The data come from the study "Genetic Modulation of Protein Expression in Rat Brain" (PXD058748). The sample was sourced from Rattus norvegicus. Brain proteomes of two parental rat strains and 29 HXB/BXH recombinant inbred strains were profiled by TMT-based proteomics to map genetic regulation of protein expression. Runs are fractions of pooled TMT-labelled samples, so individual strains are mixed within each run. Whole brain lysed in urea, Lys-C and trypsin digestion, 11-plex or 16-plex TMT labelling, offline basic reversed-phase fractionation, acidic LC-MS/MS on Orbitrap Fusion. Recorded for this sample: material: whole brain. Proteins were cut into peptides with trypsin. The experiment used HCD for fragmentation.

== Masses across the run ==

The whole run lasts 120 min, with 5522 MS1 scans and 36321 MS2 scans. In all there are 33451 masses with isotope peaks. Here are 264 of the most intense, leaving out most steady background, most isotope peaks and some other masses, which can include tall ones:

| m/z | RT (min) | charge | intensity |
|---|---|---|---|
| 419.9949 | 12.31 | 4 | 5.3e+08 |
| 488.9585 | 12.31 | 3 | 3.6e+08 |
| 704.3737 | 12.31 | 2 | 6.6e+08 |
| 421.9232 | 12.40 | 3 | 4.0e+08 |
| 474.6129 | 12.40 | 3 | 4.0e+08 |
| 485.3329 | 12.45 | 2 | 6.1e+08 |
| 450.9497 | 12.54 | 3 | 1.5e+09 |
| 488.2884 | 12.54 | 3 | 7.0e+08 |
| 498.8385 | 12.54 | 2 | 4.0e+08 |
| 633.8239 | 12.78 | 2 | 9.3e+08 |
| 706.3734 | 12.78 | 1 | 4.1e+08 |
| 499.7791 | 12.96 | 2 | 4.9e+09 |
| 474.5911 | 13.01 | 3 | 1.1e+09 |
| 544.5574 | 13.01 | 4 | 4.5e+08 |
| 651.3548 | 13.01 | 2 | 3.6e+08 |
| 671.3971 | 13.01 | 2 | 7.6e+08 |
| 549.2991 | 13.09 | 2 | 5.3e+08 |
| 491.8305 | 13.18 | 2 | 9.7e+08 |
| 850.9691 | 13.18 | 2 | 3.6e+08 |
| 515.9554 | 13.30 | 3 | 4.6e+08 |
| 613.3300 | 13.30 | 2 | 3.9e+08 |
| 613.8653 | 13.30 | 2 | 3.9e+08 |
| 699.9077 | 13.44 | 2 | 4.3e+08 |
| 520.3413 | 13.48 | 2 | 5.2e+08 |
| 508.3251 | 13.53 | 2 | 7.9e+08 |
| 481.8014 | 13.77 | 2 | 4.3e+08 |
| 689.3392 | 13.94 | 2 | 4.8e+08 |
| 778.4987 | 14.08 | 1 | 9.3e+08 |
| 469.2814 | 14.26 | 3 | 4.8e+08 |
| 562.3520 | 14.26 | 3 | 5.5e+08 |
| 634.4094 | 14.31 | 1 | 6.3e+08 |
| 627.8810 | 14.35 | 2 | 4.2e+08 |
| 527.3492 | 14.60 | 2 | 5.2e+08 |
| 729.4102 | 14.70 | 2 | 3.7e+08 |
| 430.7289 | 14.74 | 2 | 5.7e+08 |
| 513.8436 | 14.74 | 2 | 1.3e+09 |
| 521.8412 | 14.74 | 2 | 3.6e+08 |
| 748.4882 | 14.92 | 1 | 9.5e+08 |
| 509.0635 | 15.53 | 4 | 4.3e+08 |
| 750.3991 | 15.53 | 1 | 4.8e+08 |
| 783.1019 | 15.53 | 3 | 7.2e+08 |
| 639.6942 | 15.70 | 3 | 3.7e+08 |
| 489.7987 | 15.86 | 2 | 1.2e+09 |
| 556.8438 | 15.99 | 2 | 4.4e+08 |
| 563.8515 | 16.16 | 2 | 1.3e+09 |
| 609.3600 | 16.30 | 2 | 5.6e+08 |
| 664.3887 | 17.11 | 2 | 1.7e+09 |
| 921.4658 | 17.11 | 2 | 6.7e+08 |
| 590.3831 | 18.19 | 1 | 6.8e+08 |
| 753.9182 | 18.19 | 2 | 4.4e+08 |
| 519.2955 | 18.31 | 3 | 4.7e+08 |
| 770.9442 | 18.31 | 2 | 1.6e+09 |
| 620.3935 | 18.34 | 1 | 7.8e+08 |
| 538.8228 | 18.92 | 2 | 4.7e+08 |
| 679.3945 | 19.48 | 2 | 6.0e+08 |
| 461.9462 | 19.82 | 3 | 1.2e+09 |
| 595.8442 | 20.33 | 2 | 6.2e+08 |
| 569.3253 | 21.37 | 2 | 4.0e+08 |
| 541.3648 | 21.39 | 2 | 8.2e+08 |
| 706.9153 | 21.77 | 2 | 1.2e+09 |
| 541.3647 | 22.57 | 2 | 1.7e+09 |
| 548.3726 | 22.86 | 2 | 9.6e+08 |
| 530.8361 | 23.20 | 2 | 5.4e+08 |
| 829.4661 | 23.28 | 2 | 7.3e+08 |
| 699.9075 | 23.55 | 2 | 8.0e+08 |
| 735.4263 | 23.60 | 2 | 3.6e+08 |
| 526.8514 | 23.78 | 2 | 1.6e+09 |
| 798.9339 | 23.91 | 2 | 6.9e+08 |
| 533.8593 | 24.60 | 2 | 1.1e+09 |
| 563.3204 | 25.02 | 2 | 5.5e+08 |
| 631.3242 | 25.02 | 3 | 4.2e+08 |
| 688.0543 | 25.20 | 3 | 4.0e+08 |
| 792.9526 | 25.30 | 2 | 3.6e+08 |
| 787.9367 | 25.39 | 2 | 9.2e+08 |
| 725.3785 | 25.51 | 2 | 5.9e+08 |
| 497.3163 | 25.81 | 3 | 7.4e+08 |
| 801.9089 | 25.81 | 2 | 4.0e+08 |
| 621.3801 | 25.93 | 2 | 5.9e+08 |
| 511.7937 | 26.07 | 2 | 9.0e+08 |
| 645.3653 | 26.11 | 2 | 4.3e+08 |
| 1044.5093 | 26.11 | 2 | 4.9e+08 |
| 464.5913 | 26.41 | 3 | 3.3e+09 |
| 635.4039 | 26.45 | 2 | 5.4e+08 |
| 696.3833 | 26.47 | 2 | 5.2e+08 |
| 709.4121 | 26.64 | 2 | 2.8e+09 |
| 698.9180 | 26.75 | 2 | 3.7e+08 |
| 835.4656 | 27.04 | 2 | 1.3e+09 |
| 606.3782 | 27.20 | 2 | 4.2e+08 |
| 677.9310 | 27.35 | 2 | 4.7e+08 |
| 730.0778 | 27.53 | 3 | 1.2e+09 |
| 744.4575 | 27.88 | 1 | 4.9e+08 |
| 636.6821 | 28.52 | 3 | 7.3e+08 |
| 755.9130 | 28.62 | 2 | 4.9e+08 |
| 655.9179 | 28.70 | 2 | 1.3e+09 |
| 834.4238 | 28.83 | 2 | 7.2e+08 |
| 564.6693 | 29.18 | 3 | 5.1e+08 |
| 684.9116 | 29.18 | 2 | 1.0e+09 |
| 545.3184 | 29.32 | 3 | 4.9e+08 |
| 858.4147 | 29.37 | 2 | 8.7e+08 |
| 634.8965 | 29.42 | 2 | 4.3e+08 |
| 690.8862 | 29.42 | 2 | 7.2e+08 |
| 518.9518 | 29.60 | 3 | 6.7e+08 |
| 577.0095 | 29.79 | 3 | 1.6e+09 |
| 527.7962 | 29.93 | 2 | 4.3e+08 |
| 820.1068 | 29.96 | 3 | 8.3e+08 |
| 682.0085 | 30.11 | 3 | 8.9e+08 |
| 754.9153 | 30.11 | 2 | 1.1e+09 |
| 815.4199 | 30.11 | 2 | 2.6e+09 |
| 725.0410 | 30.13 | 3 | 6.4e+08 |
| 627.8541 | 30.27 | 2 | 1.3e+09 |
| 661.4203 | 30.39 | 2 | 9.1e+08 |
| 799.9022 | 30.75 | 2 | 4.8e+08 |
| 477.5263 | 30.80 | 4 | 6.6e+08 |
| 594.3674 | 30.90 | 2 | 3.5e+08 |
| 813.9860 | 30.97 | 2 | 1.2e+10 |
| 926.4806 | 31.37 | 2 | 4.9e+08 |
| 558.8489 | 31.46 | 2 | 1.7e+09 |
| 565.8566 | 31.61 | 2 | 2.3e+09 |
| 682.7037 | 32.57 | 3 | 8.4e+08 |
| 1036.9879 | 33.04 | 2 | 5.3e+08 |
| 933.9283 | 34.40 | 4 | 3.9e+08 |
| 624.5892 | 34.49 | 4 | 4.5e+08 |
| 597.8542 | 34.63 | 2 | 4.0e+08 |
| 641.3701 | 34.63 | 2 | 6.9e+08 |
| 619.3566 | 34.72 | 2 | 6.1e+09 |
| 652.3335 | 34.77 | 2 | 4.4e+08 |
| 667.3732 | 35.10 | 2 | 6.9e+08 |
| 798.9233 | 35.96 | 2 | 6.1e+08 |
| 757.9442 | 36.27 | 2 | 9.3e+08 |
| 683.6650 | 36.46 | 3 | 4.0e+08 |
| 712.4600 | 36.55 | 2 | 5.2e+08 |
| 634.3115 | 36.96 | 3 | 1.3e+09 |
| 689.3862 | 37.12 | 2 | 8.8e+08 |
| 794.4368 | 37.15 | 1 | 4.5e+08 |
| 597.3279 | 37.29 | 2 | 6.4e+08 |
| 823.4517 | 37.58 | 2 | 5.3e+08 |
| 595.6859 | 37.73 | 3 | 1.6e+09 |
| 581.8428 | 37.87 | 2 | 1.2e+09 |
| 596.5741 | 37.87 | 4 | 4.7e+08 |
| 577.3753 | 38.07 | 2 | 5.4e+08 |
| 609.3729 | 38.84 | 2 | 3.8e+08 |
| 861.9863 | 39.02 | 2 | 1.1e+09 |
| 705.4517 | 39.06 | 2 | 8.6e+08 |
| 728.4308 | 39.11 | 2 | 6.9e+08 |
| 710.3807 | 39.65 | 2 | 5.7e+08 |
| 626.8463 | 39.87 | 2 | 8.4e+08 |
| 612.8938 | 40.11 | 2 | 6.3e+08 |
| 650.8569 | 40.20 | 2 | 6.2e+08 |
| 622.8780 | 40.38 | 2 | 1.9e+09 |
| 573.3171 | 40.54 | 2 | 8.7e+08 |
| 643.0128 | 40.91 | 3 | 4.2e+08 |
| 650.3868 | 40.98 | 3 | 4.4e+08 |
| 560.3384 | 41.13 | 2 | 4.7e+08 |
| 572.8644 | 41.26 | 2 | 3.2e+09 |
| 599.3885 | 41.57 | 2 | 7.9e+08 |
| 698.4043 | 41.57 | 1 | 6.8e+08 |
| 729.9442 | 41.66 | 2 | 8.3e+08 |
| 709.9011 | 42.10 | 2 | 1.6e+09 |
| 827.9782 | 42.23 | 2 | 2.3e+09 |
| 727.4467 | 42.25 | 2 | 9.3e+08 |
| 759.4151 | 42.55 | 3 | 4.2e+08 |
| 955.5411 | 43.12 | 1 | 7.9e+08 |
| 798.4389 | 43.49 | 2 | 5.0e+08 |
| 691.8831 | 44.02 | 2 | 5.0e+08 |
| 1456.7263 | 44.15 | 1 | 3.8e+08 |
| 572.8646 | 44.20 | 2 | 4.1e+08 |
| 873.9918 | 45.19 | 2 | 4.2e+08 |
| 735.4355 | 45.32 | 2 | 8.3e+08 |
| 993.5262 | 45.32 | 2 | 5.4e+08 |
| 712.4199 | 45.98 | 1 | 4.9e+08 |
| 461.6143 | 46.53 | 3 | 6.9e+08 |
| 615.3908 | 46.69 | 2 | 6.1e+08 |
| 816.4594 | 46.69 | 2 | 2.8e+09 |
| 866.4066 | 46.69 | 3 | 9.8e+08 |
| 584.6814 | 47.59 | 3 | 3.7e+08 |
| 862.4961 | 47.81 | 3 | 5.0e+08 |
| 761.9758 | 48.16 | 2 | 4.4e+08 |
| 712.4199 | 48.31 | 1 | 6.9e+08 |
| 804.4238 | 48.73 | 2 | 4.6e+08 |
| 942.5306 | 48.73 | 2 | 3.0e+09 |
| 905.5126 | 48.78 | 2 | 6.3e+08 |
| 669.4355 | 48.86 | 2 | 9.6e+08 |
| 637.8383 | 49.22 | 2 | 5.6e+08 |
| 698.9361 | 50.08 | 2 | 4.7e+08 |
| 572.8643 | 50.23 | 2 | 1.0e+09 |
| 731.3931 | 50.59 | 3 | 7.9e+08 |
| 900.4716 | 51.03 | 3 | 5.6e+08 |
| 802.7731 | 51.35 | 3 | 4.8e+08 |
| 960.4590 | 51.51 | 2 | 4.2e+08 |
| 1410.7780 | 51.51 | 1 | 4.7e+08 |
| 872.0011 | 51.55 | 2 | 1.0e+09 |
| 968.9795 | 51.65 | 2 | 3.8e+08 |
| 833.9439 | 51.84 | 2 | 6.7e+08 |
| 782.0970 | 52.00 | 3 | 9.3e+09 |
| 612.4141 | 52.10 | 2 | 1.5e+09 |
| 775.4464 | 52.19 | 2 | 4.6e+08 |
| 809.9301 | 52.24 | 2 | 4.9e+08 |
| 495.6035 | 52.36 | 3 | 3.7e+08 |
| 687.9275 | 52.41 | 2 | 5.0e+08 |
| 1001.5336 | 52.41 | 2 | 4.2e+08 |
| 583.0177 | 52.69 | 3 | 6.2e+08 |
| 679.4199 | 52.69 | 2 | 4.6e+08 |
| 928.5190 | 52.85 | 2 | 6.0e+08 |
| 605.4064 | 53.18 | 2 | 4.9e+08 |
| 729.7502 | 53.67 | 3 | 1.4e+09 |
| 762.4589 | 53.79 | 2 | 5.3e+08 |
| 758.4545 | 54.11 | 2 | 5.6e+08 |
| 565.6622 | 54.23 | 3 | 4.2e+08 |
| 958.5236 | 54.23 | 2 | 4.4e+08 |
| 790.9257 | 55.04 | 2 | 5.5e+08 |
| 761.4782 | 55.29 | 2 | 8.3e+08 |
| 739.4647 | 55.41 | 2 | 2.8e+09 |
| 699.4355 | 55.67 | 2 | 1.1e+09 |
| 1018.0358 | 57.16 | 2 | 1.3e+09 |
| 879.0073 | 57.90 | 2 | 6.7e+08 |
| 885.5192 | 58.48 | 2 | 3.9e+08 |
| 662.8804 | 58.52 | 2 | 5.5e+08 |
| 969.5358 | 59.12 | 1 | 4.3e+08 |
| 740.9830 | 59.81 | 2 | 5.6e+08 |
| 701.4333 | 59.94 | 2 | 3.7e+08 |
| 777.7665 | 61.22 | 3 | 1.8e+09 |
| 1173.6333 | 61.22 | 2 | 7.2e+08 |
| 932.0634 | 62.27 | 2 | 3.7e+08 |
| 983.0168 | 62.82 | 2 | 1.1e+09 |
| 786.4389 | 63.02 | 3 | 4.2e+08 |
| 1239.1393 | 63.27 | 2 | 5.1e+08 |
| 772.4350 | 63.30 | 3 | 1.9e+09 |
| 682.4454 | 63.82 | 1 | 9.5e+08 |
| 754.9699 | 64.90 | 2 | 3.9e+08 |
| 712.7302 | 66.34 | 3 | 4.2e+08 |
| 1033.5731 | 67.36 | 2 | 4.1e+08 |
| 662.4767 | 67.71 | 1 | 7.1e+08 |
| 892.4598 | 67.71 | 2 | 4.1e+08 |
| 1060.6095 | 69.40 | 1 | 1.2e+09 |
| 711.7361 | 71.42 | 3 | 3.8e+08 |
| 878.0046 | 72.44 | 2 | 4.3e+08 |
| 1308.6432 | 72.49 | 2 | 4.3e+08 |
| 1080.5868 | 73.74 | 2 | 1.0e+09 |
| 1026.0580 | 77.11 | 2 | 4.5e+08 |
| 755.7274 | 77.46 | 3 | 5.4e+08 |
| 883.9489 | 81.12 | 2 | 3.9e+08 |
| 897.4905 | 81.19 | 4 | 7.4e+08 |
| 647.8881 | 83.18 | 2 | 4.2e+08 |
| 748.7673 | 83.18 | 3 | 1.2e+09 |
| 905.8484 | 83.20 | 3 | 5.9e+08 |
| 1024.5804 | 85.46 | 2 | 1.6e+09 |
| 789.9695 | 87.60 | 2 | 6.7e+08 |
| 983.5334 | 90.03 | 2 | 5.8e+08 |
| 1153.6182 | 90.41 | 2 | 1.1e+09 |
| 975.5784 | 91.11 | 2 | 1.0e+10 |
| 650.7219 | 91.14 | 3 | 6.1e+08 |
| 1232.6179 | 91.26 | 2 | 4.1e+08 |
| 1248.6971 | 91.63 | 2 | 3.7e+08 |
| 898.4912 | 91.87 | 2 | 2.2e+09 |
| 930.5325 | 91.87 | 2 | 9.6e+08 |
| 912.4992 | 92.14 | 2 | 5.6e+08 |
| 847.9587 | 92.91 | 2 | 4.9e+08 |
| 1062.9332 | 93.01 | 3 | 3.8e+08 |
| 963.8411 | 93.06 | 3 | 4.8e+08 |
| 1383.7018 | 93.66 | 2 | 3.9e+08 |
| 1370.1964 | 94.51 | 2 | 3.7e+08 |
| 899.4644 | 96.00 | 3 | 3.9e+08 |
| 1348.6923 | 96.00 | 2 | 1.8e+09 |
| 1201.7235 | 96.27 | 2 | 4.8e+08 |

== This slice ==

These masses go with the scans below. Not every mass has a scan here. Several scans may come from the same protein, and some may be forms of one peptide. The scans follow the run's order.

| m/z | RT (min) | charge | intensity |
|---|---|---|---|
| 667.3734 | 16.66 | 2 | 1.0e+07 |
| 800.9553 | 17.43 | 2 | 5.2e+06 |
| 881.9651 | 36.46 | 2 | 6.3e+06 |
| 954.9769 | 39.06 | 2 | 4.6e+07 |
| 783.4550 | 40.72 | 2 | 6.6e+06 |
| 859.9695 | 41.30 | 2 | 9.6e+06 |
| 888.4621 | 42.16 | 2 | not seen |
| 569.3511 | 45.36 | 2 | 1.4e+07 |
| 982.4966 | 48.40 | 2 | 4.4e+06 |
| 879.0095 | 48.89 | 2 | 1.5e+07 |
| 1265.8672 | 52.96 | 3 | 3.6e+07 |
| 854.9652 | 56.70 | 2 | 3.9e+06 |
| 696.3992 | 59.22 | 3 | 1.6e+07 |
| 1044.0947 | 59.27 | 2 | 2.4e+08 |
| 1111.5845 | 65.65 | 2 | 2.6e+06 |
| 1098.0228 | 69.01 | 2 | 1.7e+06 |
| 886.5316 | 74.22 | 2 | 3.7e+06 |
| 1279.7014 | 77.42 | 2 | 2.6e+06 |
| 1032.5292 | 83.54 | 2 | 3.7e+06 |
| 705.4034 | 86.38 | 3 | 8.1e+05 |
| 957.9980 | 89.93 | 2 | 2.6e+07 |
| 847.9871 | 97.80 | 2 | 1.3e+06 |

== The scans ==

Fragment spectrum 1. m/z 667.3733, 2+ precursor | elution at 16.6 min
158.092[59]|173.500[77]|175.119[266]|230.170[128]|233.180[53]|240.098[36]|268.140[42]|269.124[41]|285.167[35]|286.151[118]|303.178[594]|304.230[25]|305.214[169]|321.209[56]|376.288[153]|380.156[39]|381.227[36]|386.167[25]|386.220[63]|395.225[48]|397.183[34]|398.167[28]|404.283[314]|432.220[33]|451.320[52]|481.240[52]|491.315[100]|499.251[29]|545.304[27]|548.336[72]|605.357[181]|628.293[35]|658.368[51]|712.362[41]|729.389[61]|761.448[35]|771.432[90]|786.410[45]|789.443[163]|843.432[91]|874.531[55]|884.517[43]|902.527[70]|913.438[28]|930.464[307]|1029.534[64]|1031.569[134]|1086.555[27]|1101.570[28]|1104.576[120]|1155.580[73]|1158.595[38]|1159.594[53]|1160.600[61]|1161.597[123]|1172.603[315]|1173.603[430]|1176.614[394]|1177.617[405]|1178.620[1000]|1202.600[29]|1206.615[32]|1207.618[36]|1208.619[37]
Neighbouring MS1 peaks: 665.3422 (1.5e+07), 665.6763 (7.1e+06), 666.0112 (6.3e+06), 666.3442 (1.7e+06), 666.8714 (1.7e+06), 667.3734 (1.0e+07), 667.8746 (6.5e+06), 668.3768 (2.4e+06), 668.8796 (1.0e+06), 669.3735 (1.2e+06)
Annotation:
303.18,y2
404.28,b1
930.46,y9
175.12,y1
605.36,b4
305.21,whole tag
789.44,b6
376.29,a1
1031.57,b8
286.15,y2-17
491.32,b2
843.43,y8
771.43,b6-18
548.34,b3
902.53,b7
729.39,y6
158.09,y1-17
874.53,a7
658.37,prec-18(2+)
786.41,y7
884.52,b7-18
712.36,y6-17
761.45,a6
285.17,y2-18
432.22,y3
913.44,y9-17
545.30,y4
Hits:
- (+304.21)-VSGGPSLEQR (high, 99%)
Protein: Eukaryotic translation initiation factor 3 subunit L (Eif3l, G3V7G9)

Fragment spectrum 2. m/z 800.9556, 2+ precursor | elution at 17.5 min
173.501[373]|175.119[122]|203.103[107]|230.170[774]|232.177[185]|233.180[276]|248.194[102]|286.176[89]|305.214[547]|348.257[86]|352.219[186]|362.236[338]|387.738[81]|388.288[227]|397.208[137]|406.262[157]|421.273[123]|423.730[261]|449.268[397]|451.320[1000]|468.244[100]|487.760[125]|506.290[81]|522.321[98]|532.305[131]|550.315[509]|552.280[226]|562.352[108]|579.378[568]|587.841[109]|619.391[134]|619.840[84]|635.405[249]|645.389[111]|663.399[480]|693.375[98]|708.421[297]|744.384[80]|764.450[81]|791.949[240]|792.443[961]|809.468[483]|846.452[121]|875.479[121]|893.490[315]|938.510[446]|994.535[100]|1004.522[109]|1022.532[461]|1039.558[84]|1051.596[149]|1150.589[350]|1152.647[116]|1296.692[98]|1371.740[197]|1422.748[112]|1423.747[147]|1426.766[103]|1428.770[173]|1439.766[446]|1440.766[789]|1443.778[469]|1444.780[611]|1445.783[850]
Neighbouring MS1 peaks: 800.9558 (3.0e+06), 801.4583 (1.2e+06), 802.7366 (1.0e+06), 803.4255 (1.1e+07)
Annotation:
451.32,y1
792.44,b5
579.38,y2
305.21,whole tag
550.32,b3
809.47,y4
663.40,b4
1022.53,b7
938.51,y5
449.27,b2
1150.59,b8
362.24,b1
893.49,b6
708.42,y3
635.41,a4
791.95,prec-18(2+)
1051.60,y6
532.31,b3-18
421.27,a2
875.48,b6-18
1152.65,y7
645.39,b4-18
1004.52,b7-18
562.35,y2-17
994.54,a7
522.32,a3
764.45,a5
Hits:
- (+304.21)-GSTIETEQK(+304.21) (high, 99%)
Protein: ENAH, actin regulator (Enah, A0A8I6GMP8)

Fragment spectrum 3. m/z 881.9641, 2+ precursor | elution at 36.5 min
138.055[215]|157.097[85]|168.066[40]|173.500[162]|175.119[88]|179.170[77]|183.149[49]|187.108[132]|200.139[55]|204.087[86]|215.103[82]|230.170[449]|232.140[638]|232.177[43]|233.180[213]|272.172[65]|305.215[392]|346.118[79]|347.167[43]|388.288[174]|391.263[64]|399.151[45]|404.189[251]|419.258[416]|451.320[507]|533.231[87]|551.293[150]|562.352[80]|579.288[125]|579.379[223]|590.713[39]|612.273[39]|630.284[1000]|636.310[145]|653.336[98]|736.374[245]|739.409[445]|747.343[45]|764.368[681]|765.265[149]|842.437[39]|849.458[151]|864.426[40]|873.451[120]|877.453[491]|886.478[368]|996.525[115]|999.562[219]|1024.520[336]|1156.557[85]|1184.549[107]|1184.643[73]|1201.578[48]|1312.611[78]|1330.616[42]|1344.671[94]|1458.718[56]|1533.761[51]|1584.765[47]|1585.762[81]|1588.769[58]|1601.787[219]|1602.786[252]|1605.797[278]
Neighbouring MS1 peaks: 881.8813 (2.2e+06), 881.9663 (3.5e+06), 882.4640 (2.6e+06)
Annotation:
764.37,b4
451.32,y1
877.45,b5
739.41,y3
419.26,b1
305.22,whole tag
886.48,y4
1024.52,b6
736.37,a4
579.38,y2
999.56,y5
849.46,a5
551.29,a2
636.31,b3
579.29,b2
873.45,prec-17(2+)
996.53,a6
1184.55,b7
1344.67,y8
1156.56,a7
562.35,y2-17
346.12,internal C(+57.02)GQ
1312.61,b8
1184.64,y7
391.26,a1
747.34,b4-17
Hits:
- (+304.21)-NC(+57.02)GQLFC(+57.02)QK(+304.21) (high, 99%)
Protein: WD repeat and FYVE domain-containing protein 3 (Wdfy3, A0A8I6A7K7)

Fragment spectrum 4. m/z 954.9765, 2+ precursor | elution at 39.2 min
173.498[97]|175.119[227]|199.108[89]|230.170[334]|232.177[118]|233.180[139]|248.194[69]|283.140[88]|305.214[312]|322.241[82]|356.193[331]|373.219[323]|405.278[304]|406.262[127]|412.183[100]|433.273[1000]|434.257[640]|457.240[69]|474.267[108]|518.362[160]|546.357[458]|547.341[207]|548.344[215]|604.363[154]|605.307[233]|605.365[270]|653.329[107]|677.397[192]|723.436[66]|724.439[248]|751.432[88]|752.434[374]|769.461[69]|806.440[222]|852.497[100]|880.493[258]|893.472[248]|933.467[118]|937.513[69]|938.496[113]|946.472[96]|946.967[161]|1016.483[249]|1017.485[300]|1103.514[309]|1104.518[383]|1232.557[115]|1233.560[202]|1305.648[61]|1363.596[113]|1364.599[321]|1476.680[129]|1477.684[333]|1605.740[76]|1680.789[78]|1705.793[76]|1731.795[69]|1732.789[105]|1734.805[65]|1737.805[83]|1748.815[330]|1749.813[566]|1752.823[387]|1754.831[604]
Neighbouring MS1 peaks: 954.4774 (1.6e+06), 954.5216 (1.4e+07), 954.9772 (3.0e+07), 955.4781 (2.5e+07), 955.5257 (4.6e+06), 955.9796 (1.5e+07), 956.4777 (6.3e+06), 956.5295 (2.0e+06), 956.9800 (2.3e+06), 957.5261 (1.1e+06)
Annotation:
433.27,b1
546.36,b2
1104.52,y10+i
356.19,y3-17
373.22,y3
305.21,whole tag
1103.51,y10
405.28,a1
1017.49,y9+i
1016.48,y9
893.47,b5
605.31,y5
175.12,y1
806.44,b4
677.40,b3
946.97,prec-17(2+)+i
518.36,a2
1476.68,y13
1232.56,y11
1363.60,y12
474.27,y4
412.18,internal PANE
946.47,prec-17(2+)
283.14,internal PAN
457.24,y4-17
Hits:
- (+304.21)-QLMESPANEMTPTR (high, 99%)
Protein: Cytosol aminopeptidase (Lap3, Q68FS4)

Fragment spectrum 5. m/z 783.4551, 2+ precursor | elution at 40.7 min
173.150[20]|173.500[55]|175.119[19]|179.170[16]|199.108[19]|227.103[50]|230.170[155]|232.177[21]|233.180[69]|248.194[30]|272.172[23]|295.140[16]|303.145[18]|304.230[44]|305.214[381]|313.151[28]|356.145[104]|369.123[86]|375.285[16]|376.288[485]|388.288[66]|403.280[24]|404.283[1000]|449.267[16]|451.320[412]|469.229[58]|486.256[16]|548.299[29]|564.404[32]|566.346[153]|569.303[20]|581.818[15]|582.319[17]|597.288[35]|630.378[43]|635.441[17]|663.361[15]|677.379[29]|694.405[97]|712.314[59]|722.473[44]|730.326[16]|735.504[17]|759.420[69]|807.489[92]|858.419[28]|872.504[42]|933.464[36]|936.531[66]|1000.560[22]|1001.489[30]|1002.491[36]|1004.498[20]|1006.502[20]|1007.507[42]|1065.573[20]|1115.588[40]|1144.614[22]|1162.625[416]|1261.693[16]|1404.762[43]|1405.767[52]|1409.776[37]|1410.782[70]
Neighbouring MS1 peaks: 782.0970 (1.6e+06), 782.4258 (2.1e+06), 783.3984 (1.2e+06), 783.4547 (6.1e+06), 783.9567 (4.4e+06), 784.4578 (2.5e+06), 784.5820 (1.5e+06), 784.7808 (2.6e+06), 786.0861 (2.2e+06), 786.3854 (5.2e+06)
Annotation:
404.28,b1
376.29,a1
1162.63,y7
451.32,y1
305.21,whole tag
566.35,y2
356.15,internal PEE
694.41,y3
807.49,y4
759.42,b4
936.53,y5
712.31,internal PEELQD
469.23,internal PEEL
227.10,internal PE
630.38,b3
872.50,b5
1115.59,b7
597.29,internal PEELQ
677.38,y3-17
1000.56,b6
1144.61,y7-18
1065.57,y6
199.11,internal PE-28
582.32,y7(2+)+i
581.82,y7(2+)
Hits:
- (+304.21)-VPEELQDK(+304.21) (high, 99%)
Protein: GRB10 interacting GYF protein 1 (Gigyf1, A0ABK0LD97)

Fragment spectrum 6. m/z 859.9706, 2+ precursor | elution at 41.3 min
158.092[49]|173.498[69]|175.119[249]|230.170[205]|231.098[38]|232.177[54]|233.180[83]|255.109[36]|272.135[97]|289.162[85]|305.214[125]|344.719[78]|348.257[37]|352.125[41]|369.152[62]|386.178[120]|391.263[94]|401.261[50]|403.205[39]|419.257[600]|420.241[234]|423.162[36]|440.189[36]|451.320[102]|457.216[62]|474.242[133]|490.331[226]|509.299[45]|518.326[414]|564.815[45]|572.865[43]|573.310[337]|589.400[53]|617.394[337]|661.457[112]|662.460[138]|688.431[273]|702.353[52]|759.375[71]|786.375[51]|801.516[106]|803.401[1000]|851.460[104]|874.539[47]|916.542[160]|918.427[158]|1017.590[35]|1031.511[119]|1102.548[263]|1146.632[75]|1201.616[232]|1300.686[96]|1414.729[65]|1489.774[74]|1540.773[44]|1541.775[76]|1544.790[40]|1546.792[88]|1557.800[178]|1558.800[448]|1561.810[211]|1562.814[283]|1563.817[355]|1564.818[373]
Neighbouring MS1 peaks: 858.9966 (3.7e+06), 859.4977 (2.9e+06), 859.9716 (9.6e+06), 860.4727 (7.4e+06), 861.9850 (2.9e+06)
Annotation:
803.40,y7
419.26,b1
518.33,b2
573.31,y5
617.39,b3
688.43,b4
1102.55,y10
175.12,y1
1201.62,y11
490.33,a2
916.54,b6
918.43,y8
474.24,y4
305.21,whole tag
386.18,y3-17
1031.51,y9
801.52,b5
851.46,prec-17(2+)
272.14,y2-17
1300.69,y12
391.26,a1
289.16,y2
1146.63,b8
457.22,y4-17
589.40,a3
702.35,y6
786.38,y7-17
158.09,y1-17
403.21,y3
231.10,internal TE
1017.59,b7
Hits:
- (+304.21)-NVVALDTEVANNR (high, 99%)
Protein: Low-density lipoprotein receptor (Ldlr, P35952)

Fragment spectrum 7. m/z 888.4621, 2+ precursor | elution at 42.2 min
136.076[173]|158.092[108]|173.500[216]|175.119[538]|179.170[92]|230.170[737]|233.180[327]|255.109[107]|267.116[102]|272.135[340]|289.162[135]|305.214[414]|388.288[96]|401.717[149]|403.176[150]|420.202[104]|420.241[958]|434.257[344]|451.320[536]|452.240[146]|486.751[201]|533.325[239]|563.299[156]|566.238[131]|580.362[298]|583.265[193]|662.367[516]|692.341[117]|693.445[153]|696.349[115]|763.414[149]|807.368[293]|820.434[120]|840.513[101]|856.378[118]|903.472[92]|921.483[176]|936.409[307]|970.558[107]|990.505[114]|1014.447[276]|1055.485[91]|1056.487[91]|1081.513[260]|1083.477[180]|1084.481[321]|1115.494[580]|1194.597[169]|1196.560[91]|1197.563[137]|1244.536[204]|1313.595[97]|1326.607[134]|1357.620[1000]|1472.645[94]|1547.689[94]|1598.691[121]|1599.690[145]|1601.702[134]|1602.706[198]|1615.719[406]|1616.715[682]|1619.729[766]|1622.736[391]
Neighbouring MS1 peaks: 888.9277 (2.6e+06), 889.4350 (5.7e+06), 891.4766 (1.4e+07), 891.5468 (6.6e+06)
Annotation:
451.32,y1
305.21,whole tag
434.26,b1
936.41,b5
580.36,y2
807.37,b4
1083.48,b6
563.30,b2
693.45,y3
692.34,b3
840.51,y4
1056.49,a6+i
1055.49,a6
1196.56,b7
Hits:
- (+304.21)-EEEDEFIEK(+304.21) (high, 99%)
Protein: Fasciculation and elongation protein zeta-1 (Fez1, P97577)

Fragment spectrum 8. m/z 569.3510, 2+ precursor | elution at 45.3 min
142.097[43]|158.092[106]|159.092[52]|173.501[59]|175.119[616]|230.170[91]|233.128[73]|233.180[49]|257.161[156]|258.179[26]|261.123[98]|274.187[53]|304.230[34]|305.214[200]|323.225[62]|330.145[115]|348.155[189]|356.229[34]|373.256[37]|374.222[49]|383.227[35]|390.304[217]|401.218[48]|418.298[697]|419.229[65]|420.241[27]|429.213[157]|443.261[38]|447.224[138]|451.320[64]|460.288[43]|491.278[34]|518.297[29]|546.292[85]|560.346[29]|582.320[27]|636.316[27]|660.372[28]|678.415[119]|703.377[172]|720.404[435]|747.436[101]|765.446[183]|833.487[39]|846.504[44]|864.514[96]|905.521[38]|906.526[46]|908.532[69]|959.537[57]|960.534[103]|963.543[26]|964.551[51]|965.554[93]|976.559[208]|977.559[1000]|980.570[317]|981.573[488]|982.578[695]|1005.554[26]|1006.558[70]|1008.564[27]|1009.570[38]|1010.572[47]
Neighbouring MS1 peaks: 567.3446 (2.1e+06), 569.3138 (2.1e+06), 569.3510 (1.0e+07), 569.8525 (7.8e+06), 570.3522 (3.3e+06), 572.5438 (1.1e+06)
Annotation:
418.30,b1
175.12,y1
720.40,y6
390.30,a1
305.21,whole tag
348.16,internal PYS
765.45,b4
703.38,y6-17
257.16,y2-17
447.22,internal PYSV
678.42,b3
330.15,internal PYS-18
158.09,y1-17
747.44,b4-18
864.51,b5
546.29,internal PYSVV
274.19,y2
846.50,b5-18
460.29,y4
443.26,y4-17
373.26,y3
356.23,y3-17
560.35,prec-18(2+)
Hits:
- (+304.21)-LPYSVVR (fairly high, 90%)
- (+304.21)-IPYSVVR (very low, 10%)
Mass alone cannot separate the I and L versions.
Protein: Complement C3 (C3, P01026) (or a close relative)

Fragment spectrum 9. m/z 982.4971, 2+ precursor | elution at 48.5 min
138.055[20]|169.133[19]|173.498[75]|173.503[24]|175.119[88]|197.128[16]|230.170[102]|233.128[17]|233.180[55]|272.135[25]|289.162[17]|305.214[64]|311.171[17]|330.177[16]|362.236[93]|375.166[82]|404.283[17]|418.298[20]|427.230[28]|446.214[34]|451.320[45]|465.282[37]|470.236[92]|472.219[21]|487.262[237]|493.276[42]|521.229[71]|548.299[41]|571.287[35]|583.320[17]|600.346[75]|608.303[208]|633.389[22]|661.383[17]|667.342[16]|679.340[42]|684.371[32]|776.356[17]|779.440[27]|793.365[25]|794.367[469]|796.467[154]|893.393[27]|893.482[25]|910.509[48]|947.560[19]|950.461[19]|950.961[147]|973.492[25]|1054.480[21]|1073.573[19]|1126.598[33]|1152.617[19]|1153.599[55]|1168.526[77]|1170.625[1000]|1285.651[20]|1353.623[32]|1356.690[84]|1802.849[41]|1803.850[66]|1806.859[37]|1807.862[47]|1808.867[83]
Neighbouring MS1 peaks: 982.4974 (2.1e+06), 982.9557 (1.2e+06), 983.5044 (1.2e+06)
Annotation:
1170.63,y10
794.37,b5
487.26,y4
608.30,b3
796.47,y7
362.24,b1
470.24,y4-17
175.12,y1
1356.69,y12
375.17,internal PYN
1168.53,b8
600.35,y5
305.21,whole tag
1153.60,y10-17
910.51,y8
679.34,b4
493.28,b2
465.28,a2
571.29,internal PYNPV
684.37,internal PYNPVL
779.44,y7-17
973.49,prec-18(2+)
272.14,y2-17
793.37,y14-17(2+)
893.48,y8-17
472.22,internal PYNP
1054.48,b7
1285.65,y11
169.13,internal PV-28
1073.57,y9
1152.62,y10-18
776.36,b5-18
311.17,internal NPV
583.32,y5-17
289.16,y2
197.13,internal PV
Hits:
- (+304.21)-GMDADPYNPVLPTNR (high, 99%)
Protein: RNA polymerase II-associated protein 3 (Rpap3, Q68FQ7)

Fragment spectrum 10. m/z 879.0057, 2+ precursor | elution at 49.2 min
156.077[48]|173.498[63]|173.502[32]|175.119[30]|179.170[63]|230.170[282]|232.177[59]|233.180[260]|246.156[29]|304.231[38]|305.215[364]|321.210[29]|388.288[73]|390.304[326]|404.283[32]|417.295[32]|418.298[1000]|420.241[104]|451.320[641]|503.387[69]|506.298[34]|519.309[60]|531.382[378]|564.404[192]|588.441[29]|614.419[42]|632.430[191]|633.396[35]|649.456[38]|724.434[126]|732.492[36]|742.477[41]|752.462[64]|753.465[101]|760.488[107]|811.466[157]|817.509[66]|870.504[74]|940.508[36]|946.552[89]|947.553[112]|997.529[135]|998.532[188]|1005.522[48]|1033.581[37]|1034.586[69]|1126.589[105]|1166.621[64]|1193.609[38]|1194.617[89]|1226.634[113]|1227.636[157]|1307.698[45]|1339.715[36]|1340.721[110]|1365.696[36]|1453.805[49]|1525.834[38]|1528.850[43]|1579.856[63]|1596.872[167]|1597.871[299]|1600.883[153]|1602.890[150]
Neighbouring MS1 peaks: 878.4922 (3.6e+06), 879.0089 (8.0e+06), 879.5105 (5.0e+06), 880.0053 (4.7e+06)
Annotation:
418.30,b1
451.32,y1
531.38,b2
305.22,whole tag
390.30,a1
564.40,y2
632.43,b3
1227.64,y8+i
811.47,y4
997.53,y6
724.43,y3
1226.63,y8
760.49,b4
946.55,b6
503.39,a2
817.51,b5
614.42,b3-18
742.48,b4-18
1193.61,b8
1033.58,b7
732.49,a4
1339.72,y9
940.51,y5
Hits:
- (+304.21)-LITQGESC(+57.02)LK(+304.21) (high, 99%)
Protein: Complement C3 (C3, P01026)

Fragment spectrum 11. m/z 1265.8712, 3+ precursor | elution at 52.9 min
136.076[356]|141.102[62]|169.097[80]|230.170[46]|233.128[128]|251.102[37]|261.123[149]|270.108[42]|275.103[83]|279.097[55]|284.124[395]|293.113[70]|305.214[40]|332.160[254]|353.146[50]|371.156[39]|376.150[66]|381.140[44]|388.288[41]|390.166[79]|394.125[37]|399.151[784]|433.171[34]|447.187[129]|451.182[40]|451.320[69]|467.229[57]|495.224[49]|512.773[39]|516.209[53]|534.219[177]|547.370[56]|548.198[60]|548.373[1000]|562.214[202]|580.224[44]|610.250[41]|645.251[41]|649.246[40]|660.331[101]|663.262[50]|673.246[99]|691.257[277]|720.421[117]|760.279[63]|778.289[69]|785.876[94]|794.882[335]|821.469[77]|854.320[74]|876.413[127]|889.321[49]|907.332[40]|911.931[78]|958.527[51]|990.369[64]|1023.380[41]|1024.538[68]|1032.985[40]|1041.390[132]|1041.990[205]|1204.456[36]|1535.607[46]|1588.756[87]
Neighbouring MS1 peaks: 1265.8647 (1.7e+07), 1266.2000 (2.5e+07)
Annotation:
548.37,y2
399.15,internal PADD
284.12,internal PAD
136.08,imm Y
691.26,b6
332.16,internal YPA
562.21,internal PADDY
447.19,internal YPAD
720.42,y4
673.25,b6-18
1588.76,y12-64
275.10,b2-18
390.17,b3
821.47,y5
854.32,b7
293.11,b2
451.32,y1
376.15,internal YDP
548.20,internal PGDYD
958.53,y6
663.26,a6
495.22,internal PYAY
270.11,internal PGD
305.21,whole tag
451.18,internal TAYD
371.16,internal TGDP
394.13,internal DDY
433.17,internal YPGD
Hits:
- (+42.01)-SYPADDYESETAYDPYAYPGDYDM(+15.99)HTGDPK(+304.21) (fairly high, 90%)
Protein: Eukaryotic translation initiation factor 3 subunit L (Eif3l, G3V7G9)

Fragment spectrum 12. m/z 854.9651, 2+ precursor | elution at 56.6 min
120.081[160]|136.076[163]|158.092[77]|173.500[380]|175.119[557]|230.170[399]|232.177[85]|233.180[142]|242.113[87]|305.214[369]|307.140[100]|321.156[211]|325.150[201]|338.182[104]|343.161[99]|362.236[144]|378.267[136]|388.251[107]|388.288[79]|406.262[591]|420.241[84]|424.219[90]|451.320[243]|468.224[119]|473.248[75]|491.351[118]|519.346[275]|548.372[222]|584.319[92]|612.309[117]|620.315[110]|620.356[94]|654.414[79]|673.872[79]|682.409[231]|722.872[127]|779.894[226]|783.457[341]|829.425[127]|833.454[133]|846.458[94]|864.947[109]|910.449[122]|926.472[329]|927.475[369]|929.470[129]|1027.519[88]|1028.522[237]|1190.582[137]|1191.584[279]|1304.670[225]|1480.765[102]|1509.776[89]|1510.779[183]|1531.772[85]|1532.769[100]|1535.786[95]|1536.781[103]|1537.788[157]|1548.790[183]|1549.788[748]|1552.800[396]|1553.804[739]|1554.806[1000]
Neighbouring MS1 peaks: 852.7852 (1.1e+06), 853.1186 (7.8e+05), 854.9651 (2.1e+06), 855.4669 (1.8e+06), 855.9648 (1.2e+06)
Annotation:
406.26,b1
175.12,y1
305.21,whole tag
927.48,y8+i
783.46,b4
926.47,y8
519.35,b2
682.41,b3
321.16,y2-17
136.08,imm Y
120.08,imm F
1190.58,y10
378.27,a1
829.43,y7
468.22,y3-17
491.35,a2
338.18,y2
343.16,internal TPGS
846.46,prec-17(2+)
584.32,y4
1027.52,y9
242.11,internal PGS
654.41,a3
158.09,y1-17
Hits:
- (+304.21)-TIYTPGSTVFYR (high, 99%)
Protein: Complement C3 (C3, P01026)

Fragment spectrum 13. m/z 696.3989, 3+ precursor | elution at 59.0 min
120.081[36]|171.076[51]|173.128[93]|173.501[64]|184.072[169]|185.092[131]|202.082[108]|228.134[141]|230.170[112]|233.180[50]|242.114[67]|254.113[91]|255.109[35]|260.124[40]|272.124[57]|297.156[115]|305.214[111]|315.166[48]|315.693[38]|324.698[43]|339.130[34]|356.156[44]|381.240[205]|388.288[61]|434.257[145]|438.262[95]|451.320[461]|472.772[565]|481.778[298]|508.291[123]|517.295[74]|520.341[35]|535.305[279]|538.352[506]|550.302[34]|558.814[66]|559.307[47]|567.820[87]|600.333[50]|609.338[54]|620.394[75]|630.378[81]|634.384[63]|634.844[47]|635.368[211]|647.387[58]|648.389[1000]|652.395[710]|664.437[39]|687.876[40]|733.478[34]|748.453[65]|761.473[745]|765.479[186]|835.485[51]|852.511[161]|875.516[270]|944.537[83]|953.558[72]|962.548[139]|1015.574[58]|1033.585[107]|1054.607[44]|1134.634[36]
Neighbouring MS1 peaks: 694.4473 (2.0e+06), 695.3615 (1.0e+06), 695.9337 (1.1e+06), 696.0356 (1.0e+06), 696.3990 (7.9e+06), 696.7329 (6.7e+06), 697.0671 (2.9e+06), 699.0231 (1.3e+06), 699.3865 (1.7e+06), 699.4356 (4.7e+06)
Annotation:
648.39,b3
761.47,b4
652.40,y3
538.35,y2
451.32,y1
535.31,b2
875.52,b5
635.37,y3-17
765.48,y4
184.07,internal NS-18
852.51,y5
434.26,b1
228.13,internal LN
962.55,b6
297.16,internal LNS-18
305.21,whole tag
202.08,internal NS
1033.59,b7
944.54,b6-18
630.38,b3-18
620.39,a3
517.30,b2-18
953.56,y6
242.11,internal SAT-18
748.45,y4-17
634.38,y3-18
1015.57,b7-18
835.49,y5-17
315.17,internal LNS
1054.61,y7
260.12,internal SAT
1134.63,b8
520.34,y2-18
733.48,a4
Hits:
- (+304.21)-ETLLNSATTSLNSK(+304.21) (high, 99%)
Protein: T-complex protein 1 subunit delta (Cct4, Q7TPB1)

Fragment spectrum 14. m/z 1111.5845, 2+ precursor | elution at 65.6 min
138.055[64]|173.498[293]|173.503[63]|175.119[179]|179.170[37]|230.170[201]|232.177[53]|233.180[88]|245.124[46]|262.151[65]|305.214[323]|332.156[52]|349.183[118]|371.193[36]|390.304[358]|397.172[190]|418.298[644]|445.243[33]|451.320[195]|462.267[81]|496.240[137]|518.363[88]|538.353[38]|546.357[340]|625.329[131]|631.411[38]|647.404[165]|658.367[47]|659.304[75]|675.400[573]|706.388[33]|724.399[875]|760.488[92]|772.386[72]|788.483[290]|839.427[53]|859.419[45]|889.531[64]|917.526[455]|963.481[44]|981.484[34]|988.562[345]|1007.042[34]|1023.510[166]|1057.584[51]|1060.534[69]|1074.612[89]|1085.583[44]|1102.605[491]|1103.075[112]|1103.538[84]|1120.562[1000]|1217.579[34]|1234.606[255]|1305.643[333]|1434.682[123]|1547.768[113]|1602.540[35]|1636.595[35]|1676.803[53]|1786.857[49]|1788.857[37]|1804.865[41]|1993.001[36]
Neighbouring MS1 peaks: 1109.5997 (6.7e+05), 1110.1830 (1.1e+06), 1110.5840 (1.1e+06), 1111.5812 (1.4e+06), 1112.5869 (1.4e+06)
Annotation:
1120.56,y10
724.40,y6
418.30,b1
675.40,b3
1102.61,b7
917.53,b5
390.30,a1
988.56,b6
546.36,b2
1305.64,y12
305.21,whole tag
788.48,b4
1234.61,y11
397.17,internal PPSD
175.12,y1
1023.51,y9
647.40,a3
496.24,internal PPSDV
625.33,y5
1434.68,y13
349.18,y3
1547.77,y14
1103.08,prec-17(2+)
760.49,a4
1074.61,a7
518.36,a2
1103.54,y10-17
462.27,y4
659.30,internal PPSDVY
262.15,y2
889.53,a5
1676.80,y15
839.43,y7
332.16,y3-17
1786.86,y16-18
658.37,b3-17
245.12,y2-17
1085.58,b7-17
1804.87,y16
371.19,internal QEL
1217.58,y11-17
445.24,y4-17
706.39,y6-18
Hits:
- (+304.21)-LQELEANPPSDVYLSSR (high, 99%)
Protein: Lysine-specific histone demethylase (Kdm1a, A0ABK0LI04)

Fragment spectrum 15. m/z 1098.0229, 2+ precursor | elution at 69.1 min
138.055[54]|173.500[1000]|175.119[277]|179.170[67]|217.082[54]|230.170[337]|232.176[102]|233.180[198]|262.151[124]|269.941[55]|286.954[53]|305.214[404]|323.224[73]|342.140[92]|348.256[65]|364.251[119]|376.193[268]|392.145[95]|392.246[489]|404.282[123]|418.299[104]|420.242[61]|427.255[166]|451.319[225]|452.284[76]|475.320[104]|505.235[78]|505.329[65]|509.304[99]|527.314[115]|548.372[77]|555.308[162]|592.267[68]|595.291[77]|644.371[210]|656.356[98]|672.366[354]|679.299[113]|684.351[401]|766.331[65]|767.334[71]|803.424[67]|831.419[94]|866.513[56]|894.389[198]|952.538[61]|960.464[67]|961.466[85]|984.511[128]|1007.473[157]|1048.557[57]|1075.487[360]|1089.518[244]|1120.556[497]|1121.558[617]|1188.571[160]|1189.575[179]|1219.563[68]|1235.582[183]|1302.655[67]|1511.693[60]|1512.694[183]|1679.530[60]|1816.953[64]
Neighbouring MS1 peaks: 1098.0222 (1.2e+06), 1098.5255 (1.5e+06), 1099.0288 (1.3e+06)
Annotation:
1121.56,y10+i
1120.56,y10
392.25,b1
305.21,whole tag
684.35,b3
1075.49,b6
175.12,y1
376.19,y3
1089.52,prec-17(2+)
894.39,y8
1235.58,y11
1189.58,b7+i
555.31,b2
1188.57,b7
1007.47,y9
262.15,y2
364.25,a1
527.31,a2
679.30,y6
656.36,a3
392.15,internal FED
831.42,b4
505.24,y4
592.27,y5
960.46,b5
803.42,a4
766.33,y7
1511.69,y13
217.08,internal SE
Hits:
- (+304.21)-SYEFEDLLQSSSENSR (high, 99%)
Protein: DENN domain containing 2A (Dennd2a, A0ABK0LYI0)

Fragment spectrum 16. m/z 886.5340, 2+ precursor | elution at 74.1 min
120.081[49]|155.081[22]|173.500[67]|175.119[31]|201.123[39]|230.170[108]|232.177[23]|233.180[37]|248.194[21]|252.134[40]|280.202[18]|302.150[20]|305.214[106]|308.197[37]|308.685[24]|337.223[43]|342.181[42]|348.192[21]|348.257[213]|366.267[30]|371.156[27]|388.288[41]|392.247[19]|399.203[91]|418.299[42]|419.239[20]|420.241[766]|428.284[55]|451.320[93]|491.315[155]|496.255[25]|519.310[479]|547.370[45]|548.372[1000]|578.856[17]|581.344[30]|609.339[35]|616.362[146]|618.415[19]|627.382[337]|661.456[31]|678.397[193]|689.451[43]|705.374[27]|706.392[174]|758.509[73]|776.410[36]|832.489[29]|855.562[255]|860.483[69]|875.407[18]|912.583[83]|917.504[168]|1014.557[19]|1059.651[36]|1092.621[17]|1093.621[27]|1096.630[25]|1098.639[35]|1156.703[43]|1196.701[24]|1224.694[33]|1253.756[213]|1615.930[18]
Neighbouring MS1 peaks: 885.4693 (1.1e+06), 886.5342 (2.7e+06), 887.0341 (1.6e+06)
Annotation:
548.37,y2
420.24,b1
519.31,b2
627.38,y9(2+)
855.56,y5
1253.76,y9
917.50,b6
491.32,a2
616.36,b3
305.21,whole tag
451.32,y1
399.20,internal PPFG
912.58,y6
758.51,y4
860.48,b5
428.28,y5(2+)
120.08,imm F
1156.70,y8
342.18,internal PPF
252.13,internal GPP
308.20,internal PPI
1059.65,y7
609.34,internal PFGPPI
1224.69,b9
661.46,y3
832.49,a5
496.26,internal PPFGP
1196.70,a9
155.08,internal GP
302.15,internal PFG
1014.56,b7
392.25,a1
578.86,y8(2+)
Hits:
- (+304.21)-DVPPFGPPIPK(+304.21) (high, 99%)
Protein: Signal-induced proliferation-associated 1 like 2 (Sipa1l2, F1M8G8)

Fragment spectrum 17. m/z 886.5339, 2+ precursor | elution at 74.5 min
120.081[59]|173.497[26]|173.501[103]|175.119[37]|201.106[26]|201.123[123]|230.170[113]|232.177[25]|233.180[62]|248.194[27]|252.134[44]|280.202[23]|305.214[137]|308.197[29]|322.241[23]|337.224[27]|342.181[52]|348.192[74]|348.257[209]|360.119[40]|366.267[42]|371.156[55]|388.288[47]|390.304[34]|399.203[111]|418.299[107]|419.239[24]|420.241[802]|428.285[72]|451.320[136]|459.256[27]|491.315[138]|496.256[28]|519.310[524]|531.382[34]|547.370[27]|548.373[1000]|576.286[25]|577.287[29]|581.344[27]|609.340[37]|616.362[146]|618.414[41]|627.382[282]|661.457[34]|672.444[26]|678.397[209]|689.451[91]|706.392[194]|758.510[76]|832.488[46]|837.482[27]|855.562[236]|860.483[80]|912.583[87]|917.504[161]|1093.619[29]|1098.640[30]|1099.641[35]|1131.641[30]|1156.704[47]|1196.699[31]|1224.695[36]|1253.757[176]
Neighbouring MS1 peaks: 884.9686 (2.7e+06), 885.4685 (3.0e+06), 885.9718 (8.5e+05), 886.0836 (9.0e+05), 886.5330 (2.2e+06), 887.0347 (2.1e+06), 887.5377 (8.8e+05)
The same precursor as scan 16 and at about the same time. Recurring here: that scan's y3, y4, y5, y5(2+), y6, y8, y9 and y9(2+).
Annotation:
548.37,y2
420.24,b1
519.31,b2
627.38,y9(2+)
855.56,y5
1253.76,y9
917.50,b6
616.36,b3
491.32,a2
305.21,whole tag
451.32,y1
399.20,internal PPFG
912.58,y6
860.48,b5
758.51,y4
428.29,y5(2+)
120.08,imm F
342.18,internal PPF
1156.70,y8
832.49,a5
252.13,internal GPP
609.34,internal PFGPPI
1224.70,b9
661.46,y3
1196.70,a9
308.20,internal PPI
496.26,internal PPFGP
Hits:
- (+304.21)-DVPPFGPPIPK(+304.21) (high, 99%)
Protein: Signal-induced proliferation-associated 1 like 2 (Sipa1l2, F1M8G8)

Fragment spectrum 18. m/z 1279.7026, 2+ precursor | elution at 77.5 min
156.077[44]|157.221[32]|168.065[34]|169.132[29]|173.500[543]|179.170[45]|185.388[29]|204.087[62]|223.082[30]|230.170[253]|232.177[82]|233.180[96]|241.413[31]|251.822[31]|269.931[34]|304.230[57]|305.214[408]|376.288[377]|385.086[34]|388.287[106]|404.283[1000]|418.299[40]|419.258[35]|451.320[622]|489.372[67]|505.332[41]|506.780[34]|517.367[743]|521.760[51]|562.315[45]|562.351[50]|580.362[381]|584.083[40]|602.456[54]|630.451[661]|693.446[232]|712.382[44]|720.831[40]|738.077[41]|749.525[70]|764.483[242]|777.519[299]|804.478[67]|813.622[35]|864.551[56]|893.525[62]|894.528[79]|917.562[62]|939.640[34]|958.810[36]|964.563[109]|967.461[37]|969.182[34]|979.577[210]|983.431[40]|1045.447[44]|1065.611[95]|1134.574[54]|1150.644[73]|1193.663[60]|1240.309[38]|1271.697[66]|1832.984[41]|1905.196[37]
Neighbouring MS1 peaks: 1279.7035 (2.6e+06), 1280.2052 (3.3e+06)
Annotation:
404.28,b1
517.37,b2
630.45,b3
451.32,y1
305.21,whole tag
580.36,y2
376.29,a1
777.52,b4
764.48,y4
693.45,y3
979.58,b6
964.56,y6
1065.61,y7
1150.64,b8
749.53,a4
489.37,a2
893.53,y5
1193.66,y9
864.55,b5
602.46,a3
562.35,y2-18
Hits:
- (+304.21)-VLLFSDGNSQGATAEAIEK(+304.21) (high, 99%)
Protein: Collagen alpha-1(VI) chain (Col6a1, D3ZUL3)

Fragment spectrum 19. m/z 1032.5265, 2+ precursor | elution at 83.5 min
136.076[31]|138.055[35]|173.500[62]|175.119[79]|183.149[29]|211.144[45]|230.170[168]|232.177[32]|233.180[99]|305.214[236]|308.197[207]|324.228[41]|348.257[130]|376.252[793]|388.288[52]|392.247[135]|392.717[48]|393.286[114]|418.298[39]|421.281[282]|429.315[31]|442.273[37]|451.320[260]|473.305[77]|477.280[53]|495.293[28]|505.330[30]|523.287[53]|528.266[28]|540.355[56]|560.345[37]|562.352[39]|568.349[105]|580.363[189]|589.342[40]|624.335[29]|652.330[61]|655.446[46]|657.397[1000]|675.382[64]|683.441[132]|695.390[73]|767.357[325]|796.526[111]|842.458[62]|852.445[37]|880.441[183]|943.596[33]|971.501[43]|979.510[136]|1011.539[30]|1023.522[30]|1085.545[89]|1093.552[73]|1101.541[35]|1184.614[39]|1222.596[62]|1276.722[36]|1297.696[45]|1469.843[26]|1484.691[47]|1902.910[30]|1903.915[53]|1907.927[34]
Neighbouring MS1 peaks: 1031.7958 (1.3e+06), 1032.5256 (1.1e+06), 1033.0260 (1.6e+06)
Annotation:
767.36,b4
451.32,y1
305.21,whole tag
580.36,y2
880.44,b5
979.51,b6
392.25,b1
1085.55,y6
1093.55,b7
695.39,y3
1222.60,b8
842.46,y4
652.33,b3
523.29,b2
1484.69,b10
1297.70,y8
971.50,y5
562.35,y2-18
1184.61,y7
852.45,a5
1023.52,prec-18(2+)
624.34,a3
495.29,a2
Hits:
- (+304.21)-SMEDLVNEFDEK(+304.21) (high, 99%)
Protein: Fasciculation and elongation protein zeta-1 (Fez1, P97577)

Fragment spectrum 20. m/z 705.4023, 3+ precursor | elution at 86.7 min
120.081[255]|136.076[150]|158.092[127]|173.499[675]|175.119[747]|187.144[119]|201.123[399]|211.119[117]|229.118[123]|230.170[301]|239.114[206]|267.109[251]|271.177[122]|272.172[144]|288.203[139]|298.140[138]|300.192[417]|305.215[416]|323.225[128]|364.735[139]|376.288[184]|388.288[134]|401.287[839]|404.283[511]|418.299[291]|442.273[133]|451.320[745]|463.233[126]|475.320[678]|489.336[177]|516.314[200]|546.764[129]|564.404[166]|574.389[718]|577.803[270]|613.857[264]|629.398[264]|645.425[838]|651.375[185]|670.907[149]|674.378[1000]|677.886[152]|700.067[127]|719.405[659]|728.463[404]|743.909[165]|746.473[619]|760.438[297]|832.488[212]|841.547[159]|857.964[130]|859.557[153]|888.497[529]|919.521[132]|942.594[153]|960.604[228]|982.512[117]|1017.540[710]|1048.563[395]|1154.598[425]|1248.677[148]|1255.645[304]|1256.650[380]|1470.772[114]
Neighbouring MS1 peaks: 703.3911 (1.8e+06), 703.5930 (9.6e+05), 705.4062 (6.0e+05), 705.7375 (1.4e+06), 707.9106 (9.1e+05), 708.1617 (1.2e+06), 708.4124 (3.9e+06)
Annotation:
401.29,y3
645.43,b4
175.12,y1
574.39,b3
1017.54,y8
475.32,b2
746.47,b5
888.50,y7
404.28,b1
1154.60,y9
305.22,whole tag
728.46,b5-18
201.12,internal ID-28
1256.65,y10+i
1255.65,y10
760.44,y6
577.80,y9(2+)
613.86,b9(2+)
629.40,y5
267.11,internal HE
960.60,b7
239.11,internal TH
516.31,y4
376.29,a1
841.55,b6-18
942.59,b7-18
859.56,b6
677.89,b10(2+)
288.20,y2
158.09,y1-17
229.12,internal ID
271.18,y2-17
211.12,internal TH-28
Hits:
- (+304.21)-VAVATLTHEQMIDLLR (high, 99%)
Protein: Signal-induced proliferation-associated 1 like 2 (Sipa1l2, F1M8G8)

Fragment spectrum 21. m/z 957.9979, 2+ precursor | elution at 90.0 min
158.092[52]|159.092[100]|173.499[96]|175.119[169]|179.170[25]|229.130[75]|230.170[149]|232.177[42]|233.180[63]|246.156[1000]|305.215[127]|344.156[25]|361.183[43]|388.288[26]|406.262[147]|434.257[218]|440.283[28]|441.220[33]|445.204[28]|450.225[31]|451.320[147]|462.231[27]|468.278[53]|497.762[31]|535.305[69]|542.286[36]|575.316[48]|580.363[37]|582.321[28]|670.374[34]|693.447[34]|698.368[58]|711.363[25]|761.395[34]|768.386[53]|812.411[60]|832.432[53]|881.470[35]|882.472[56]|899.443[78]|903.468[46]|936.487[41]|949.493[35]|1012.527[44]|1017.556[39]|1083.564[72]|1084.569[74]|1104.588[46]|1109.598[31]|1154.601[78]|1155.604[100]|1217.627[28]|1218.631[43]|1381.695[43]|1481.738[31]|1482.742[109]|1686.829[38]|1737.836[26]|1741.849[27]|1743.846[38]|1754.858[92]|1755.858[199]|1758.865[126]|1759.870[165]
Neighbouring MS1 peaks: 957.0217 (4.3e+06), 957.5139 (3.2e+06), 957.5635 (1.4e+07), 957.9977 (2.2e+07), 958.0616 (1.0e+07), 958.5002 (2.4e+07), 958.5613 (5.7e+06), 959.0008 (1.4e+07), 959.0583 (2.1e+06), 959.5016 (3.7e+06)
Annotation:
246.16,y2
434.26,b1
175.12,y1
406.26,a1
305.22,whole tag
159.09,imm W
1155.60,b8+i
899.44,b5
1154.60,b8
229.13,y2-17
1084.57,b7+i
1083.56,b7
535.31,b2
812.41,b4
698.37,b3
832.43,y7
158.09,y1-17
575.32,y5
903.47,y8
1012.53,b6
361.18,y3
949.49,prec-17(2+)
761.40,y6
670.37,a3
1481.74,y13
1217.63,y11
445.20,y4-17
462.23,y4
344.16,y3-17
Hits:
- (+304.21)-ETYNSLAAWLTDAR (high, 99%)
Protein: Ras-related protein Rab-4B (Rab4b, P51146)

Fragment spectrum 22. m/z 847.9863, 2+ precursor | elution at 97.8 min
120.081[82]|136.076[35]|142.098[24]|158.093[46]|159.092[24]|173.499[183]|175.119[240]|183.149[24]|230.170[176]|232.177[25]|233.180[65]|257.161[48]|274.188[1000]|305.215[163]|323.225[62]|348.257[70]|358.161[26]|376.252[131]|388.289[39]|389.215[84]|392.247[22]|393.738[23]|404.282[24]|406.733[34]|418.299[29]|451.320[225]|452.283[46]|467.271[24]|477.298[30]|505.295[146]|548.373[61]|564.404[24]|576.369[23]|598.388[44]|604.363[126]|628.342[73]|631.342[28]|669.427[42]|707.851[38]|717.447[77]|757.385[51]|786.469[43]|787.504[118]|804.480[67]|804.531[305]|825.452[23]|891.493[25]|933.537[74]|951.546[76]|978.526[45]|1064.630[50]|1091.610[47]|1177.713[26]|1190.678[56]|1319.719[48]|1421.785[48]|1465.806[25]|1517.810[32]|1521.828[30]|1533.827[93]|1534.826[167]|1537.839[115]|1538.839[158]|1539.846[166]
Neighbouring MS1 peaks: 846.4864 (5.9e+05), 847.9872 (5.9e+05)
Annotation:
274.19,y2
175.12,y1
305.22,whole tag
505.30,b2
376.25,b1
604.36,b3
389.22,y3
120.08,imm F
717.45,b4
951.55,b6
933.54,b6-18
348.26,a1
804.48,b5
1190.68,y10
1064.63,b7
257.16,y2-17
1319.72,y11
1421.79,b10
1091.61,y9
158.09,y1-17
978.53,y8
786.47,b5-18
477.30,a2
631.34,y5
1177.71,b8
358.16,internal LED
891.49,y7
576.37,a3
Hits:
- (+304.21)-AEVLSFILEDVR (high, 99%)
Protein: Symplekin scaffold protein (Sympk, A0A0G2K1E5)

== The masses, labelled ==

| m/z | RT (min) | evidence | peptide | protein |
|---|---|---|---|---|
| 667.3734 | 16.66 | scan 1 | (+304.21)-VSGGPSLEQR | Eif3l |
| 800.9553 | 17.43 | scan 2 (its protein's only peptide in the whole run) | (+304.21)-GSTIETEQK(+304.21) | Enah (rests on one peptide) |
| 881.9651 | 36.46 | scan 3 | (+304.21)-NC(+57.02)GQLFC(+57.02)QK(+304.21) | Wdfy3 |
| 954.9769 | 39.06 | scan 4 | (+304.21)-QLMESPANEMTPTR | Lap3 |
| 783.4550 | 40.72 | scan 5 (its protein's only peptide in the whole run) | (+304.21)-VPEELQDK(+304.21) | Gigyf1 (rests on one peptide) |
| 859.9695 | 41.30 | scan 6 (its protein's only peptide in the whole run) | (+304.21)-NVVALDTEVANNR | Ldlr (rests on one peptide) |
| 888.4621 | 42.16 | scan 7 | (+304.21)-EEEDEFIEK(+304.21) | Fez1 |
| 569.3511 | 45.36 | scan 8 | (+304.21)-LPYSVVR | C3 (or a close relative) |
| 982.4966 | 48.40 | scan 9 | (+304.21)-GMDADPYNPVLPTNR | Rpap3 |
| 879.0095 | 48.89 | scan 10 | (+304.21)-LITQGESC(+57.02)LK(+304.21) | C3 |
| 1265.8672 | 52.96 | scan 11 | (+42.01)-SYPADDYESETAYDPYAYPGDYDM(+15.99)HTGDPK(+304.21) | Eif3l |
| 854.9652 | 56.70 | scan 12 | (+304.21)-TIYTPGSTVFYR | C3 |
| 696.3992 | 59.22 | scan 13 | (+304.21)-ETLLNSATTSLNSK(+304.21) | Cct4 |
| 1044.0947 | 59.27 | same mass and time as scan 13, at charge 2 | (+304.21)-ETLLNSATTSLNSK(+304.21) | Cct4 |
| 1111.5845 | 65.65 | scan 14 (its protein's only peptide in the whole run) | (+304.21)-LQELEANPPSDVYLSSR | Kdm1a (rests on one peptide) |
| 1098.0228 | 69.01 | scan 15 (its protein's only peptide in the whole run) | (+304.21)-SYEFEDLLQSSSENSR | Dennd2a (rests on one peptide) |
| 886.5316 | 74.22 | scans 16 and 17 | (+304.21)-DVPPFGPPIPK(+304.21) | Sipa1l2 |
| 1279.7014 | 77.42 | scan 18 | (+304.21)-VLLFSDGNSQGATAEAIEK(+304.21) | Col6a1 |
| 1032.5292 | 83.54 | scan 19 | (+304.21)-SMEDLVNEFDEK(+304.21) | Fez1 |
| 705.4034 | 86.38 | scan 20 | (+304.21)-VAVATLTHEQMIDLLR | Sipa1l2 |
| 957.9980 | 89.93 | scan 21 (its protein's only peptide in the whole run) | (+304.21)-ETYNSLAAWLTDAR | Rab4b (rests on one peptide) |
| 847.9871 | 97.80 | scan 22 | (+304.21)-AEVLSFILEDVR | Sympk |

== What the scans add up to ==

- Scans 1 and 11: 2 peptides of Eukaryotic translation initiation factor 3 subunit L (Eif3l, G3V7G9). These scans cover residues 2-31 and 144-153 of its 564 residues.
- Scans 7 and 19: 2 peptides of Fasciculation and elongation protein zeta-1 (Fez1, P97577). These scans cover residues 58-69 and 142-150 of its 393 residues.
- Scans 8, 10 and 12: 3 peptides of Complement C3 (C3, P01026). These scans cover residues 137-148, 713-722 and 835-841 of its 1663 residues. 1 of the peptides could also come from a close relative.
- Scans 16, 17 and 20: 2 peptides of Signal-induced proliferation-associated 1 like 2 (Sipa1l2, F1M8G8). These scans cover residues 757-767 and 998-1013 of its 1762 residues.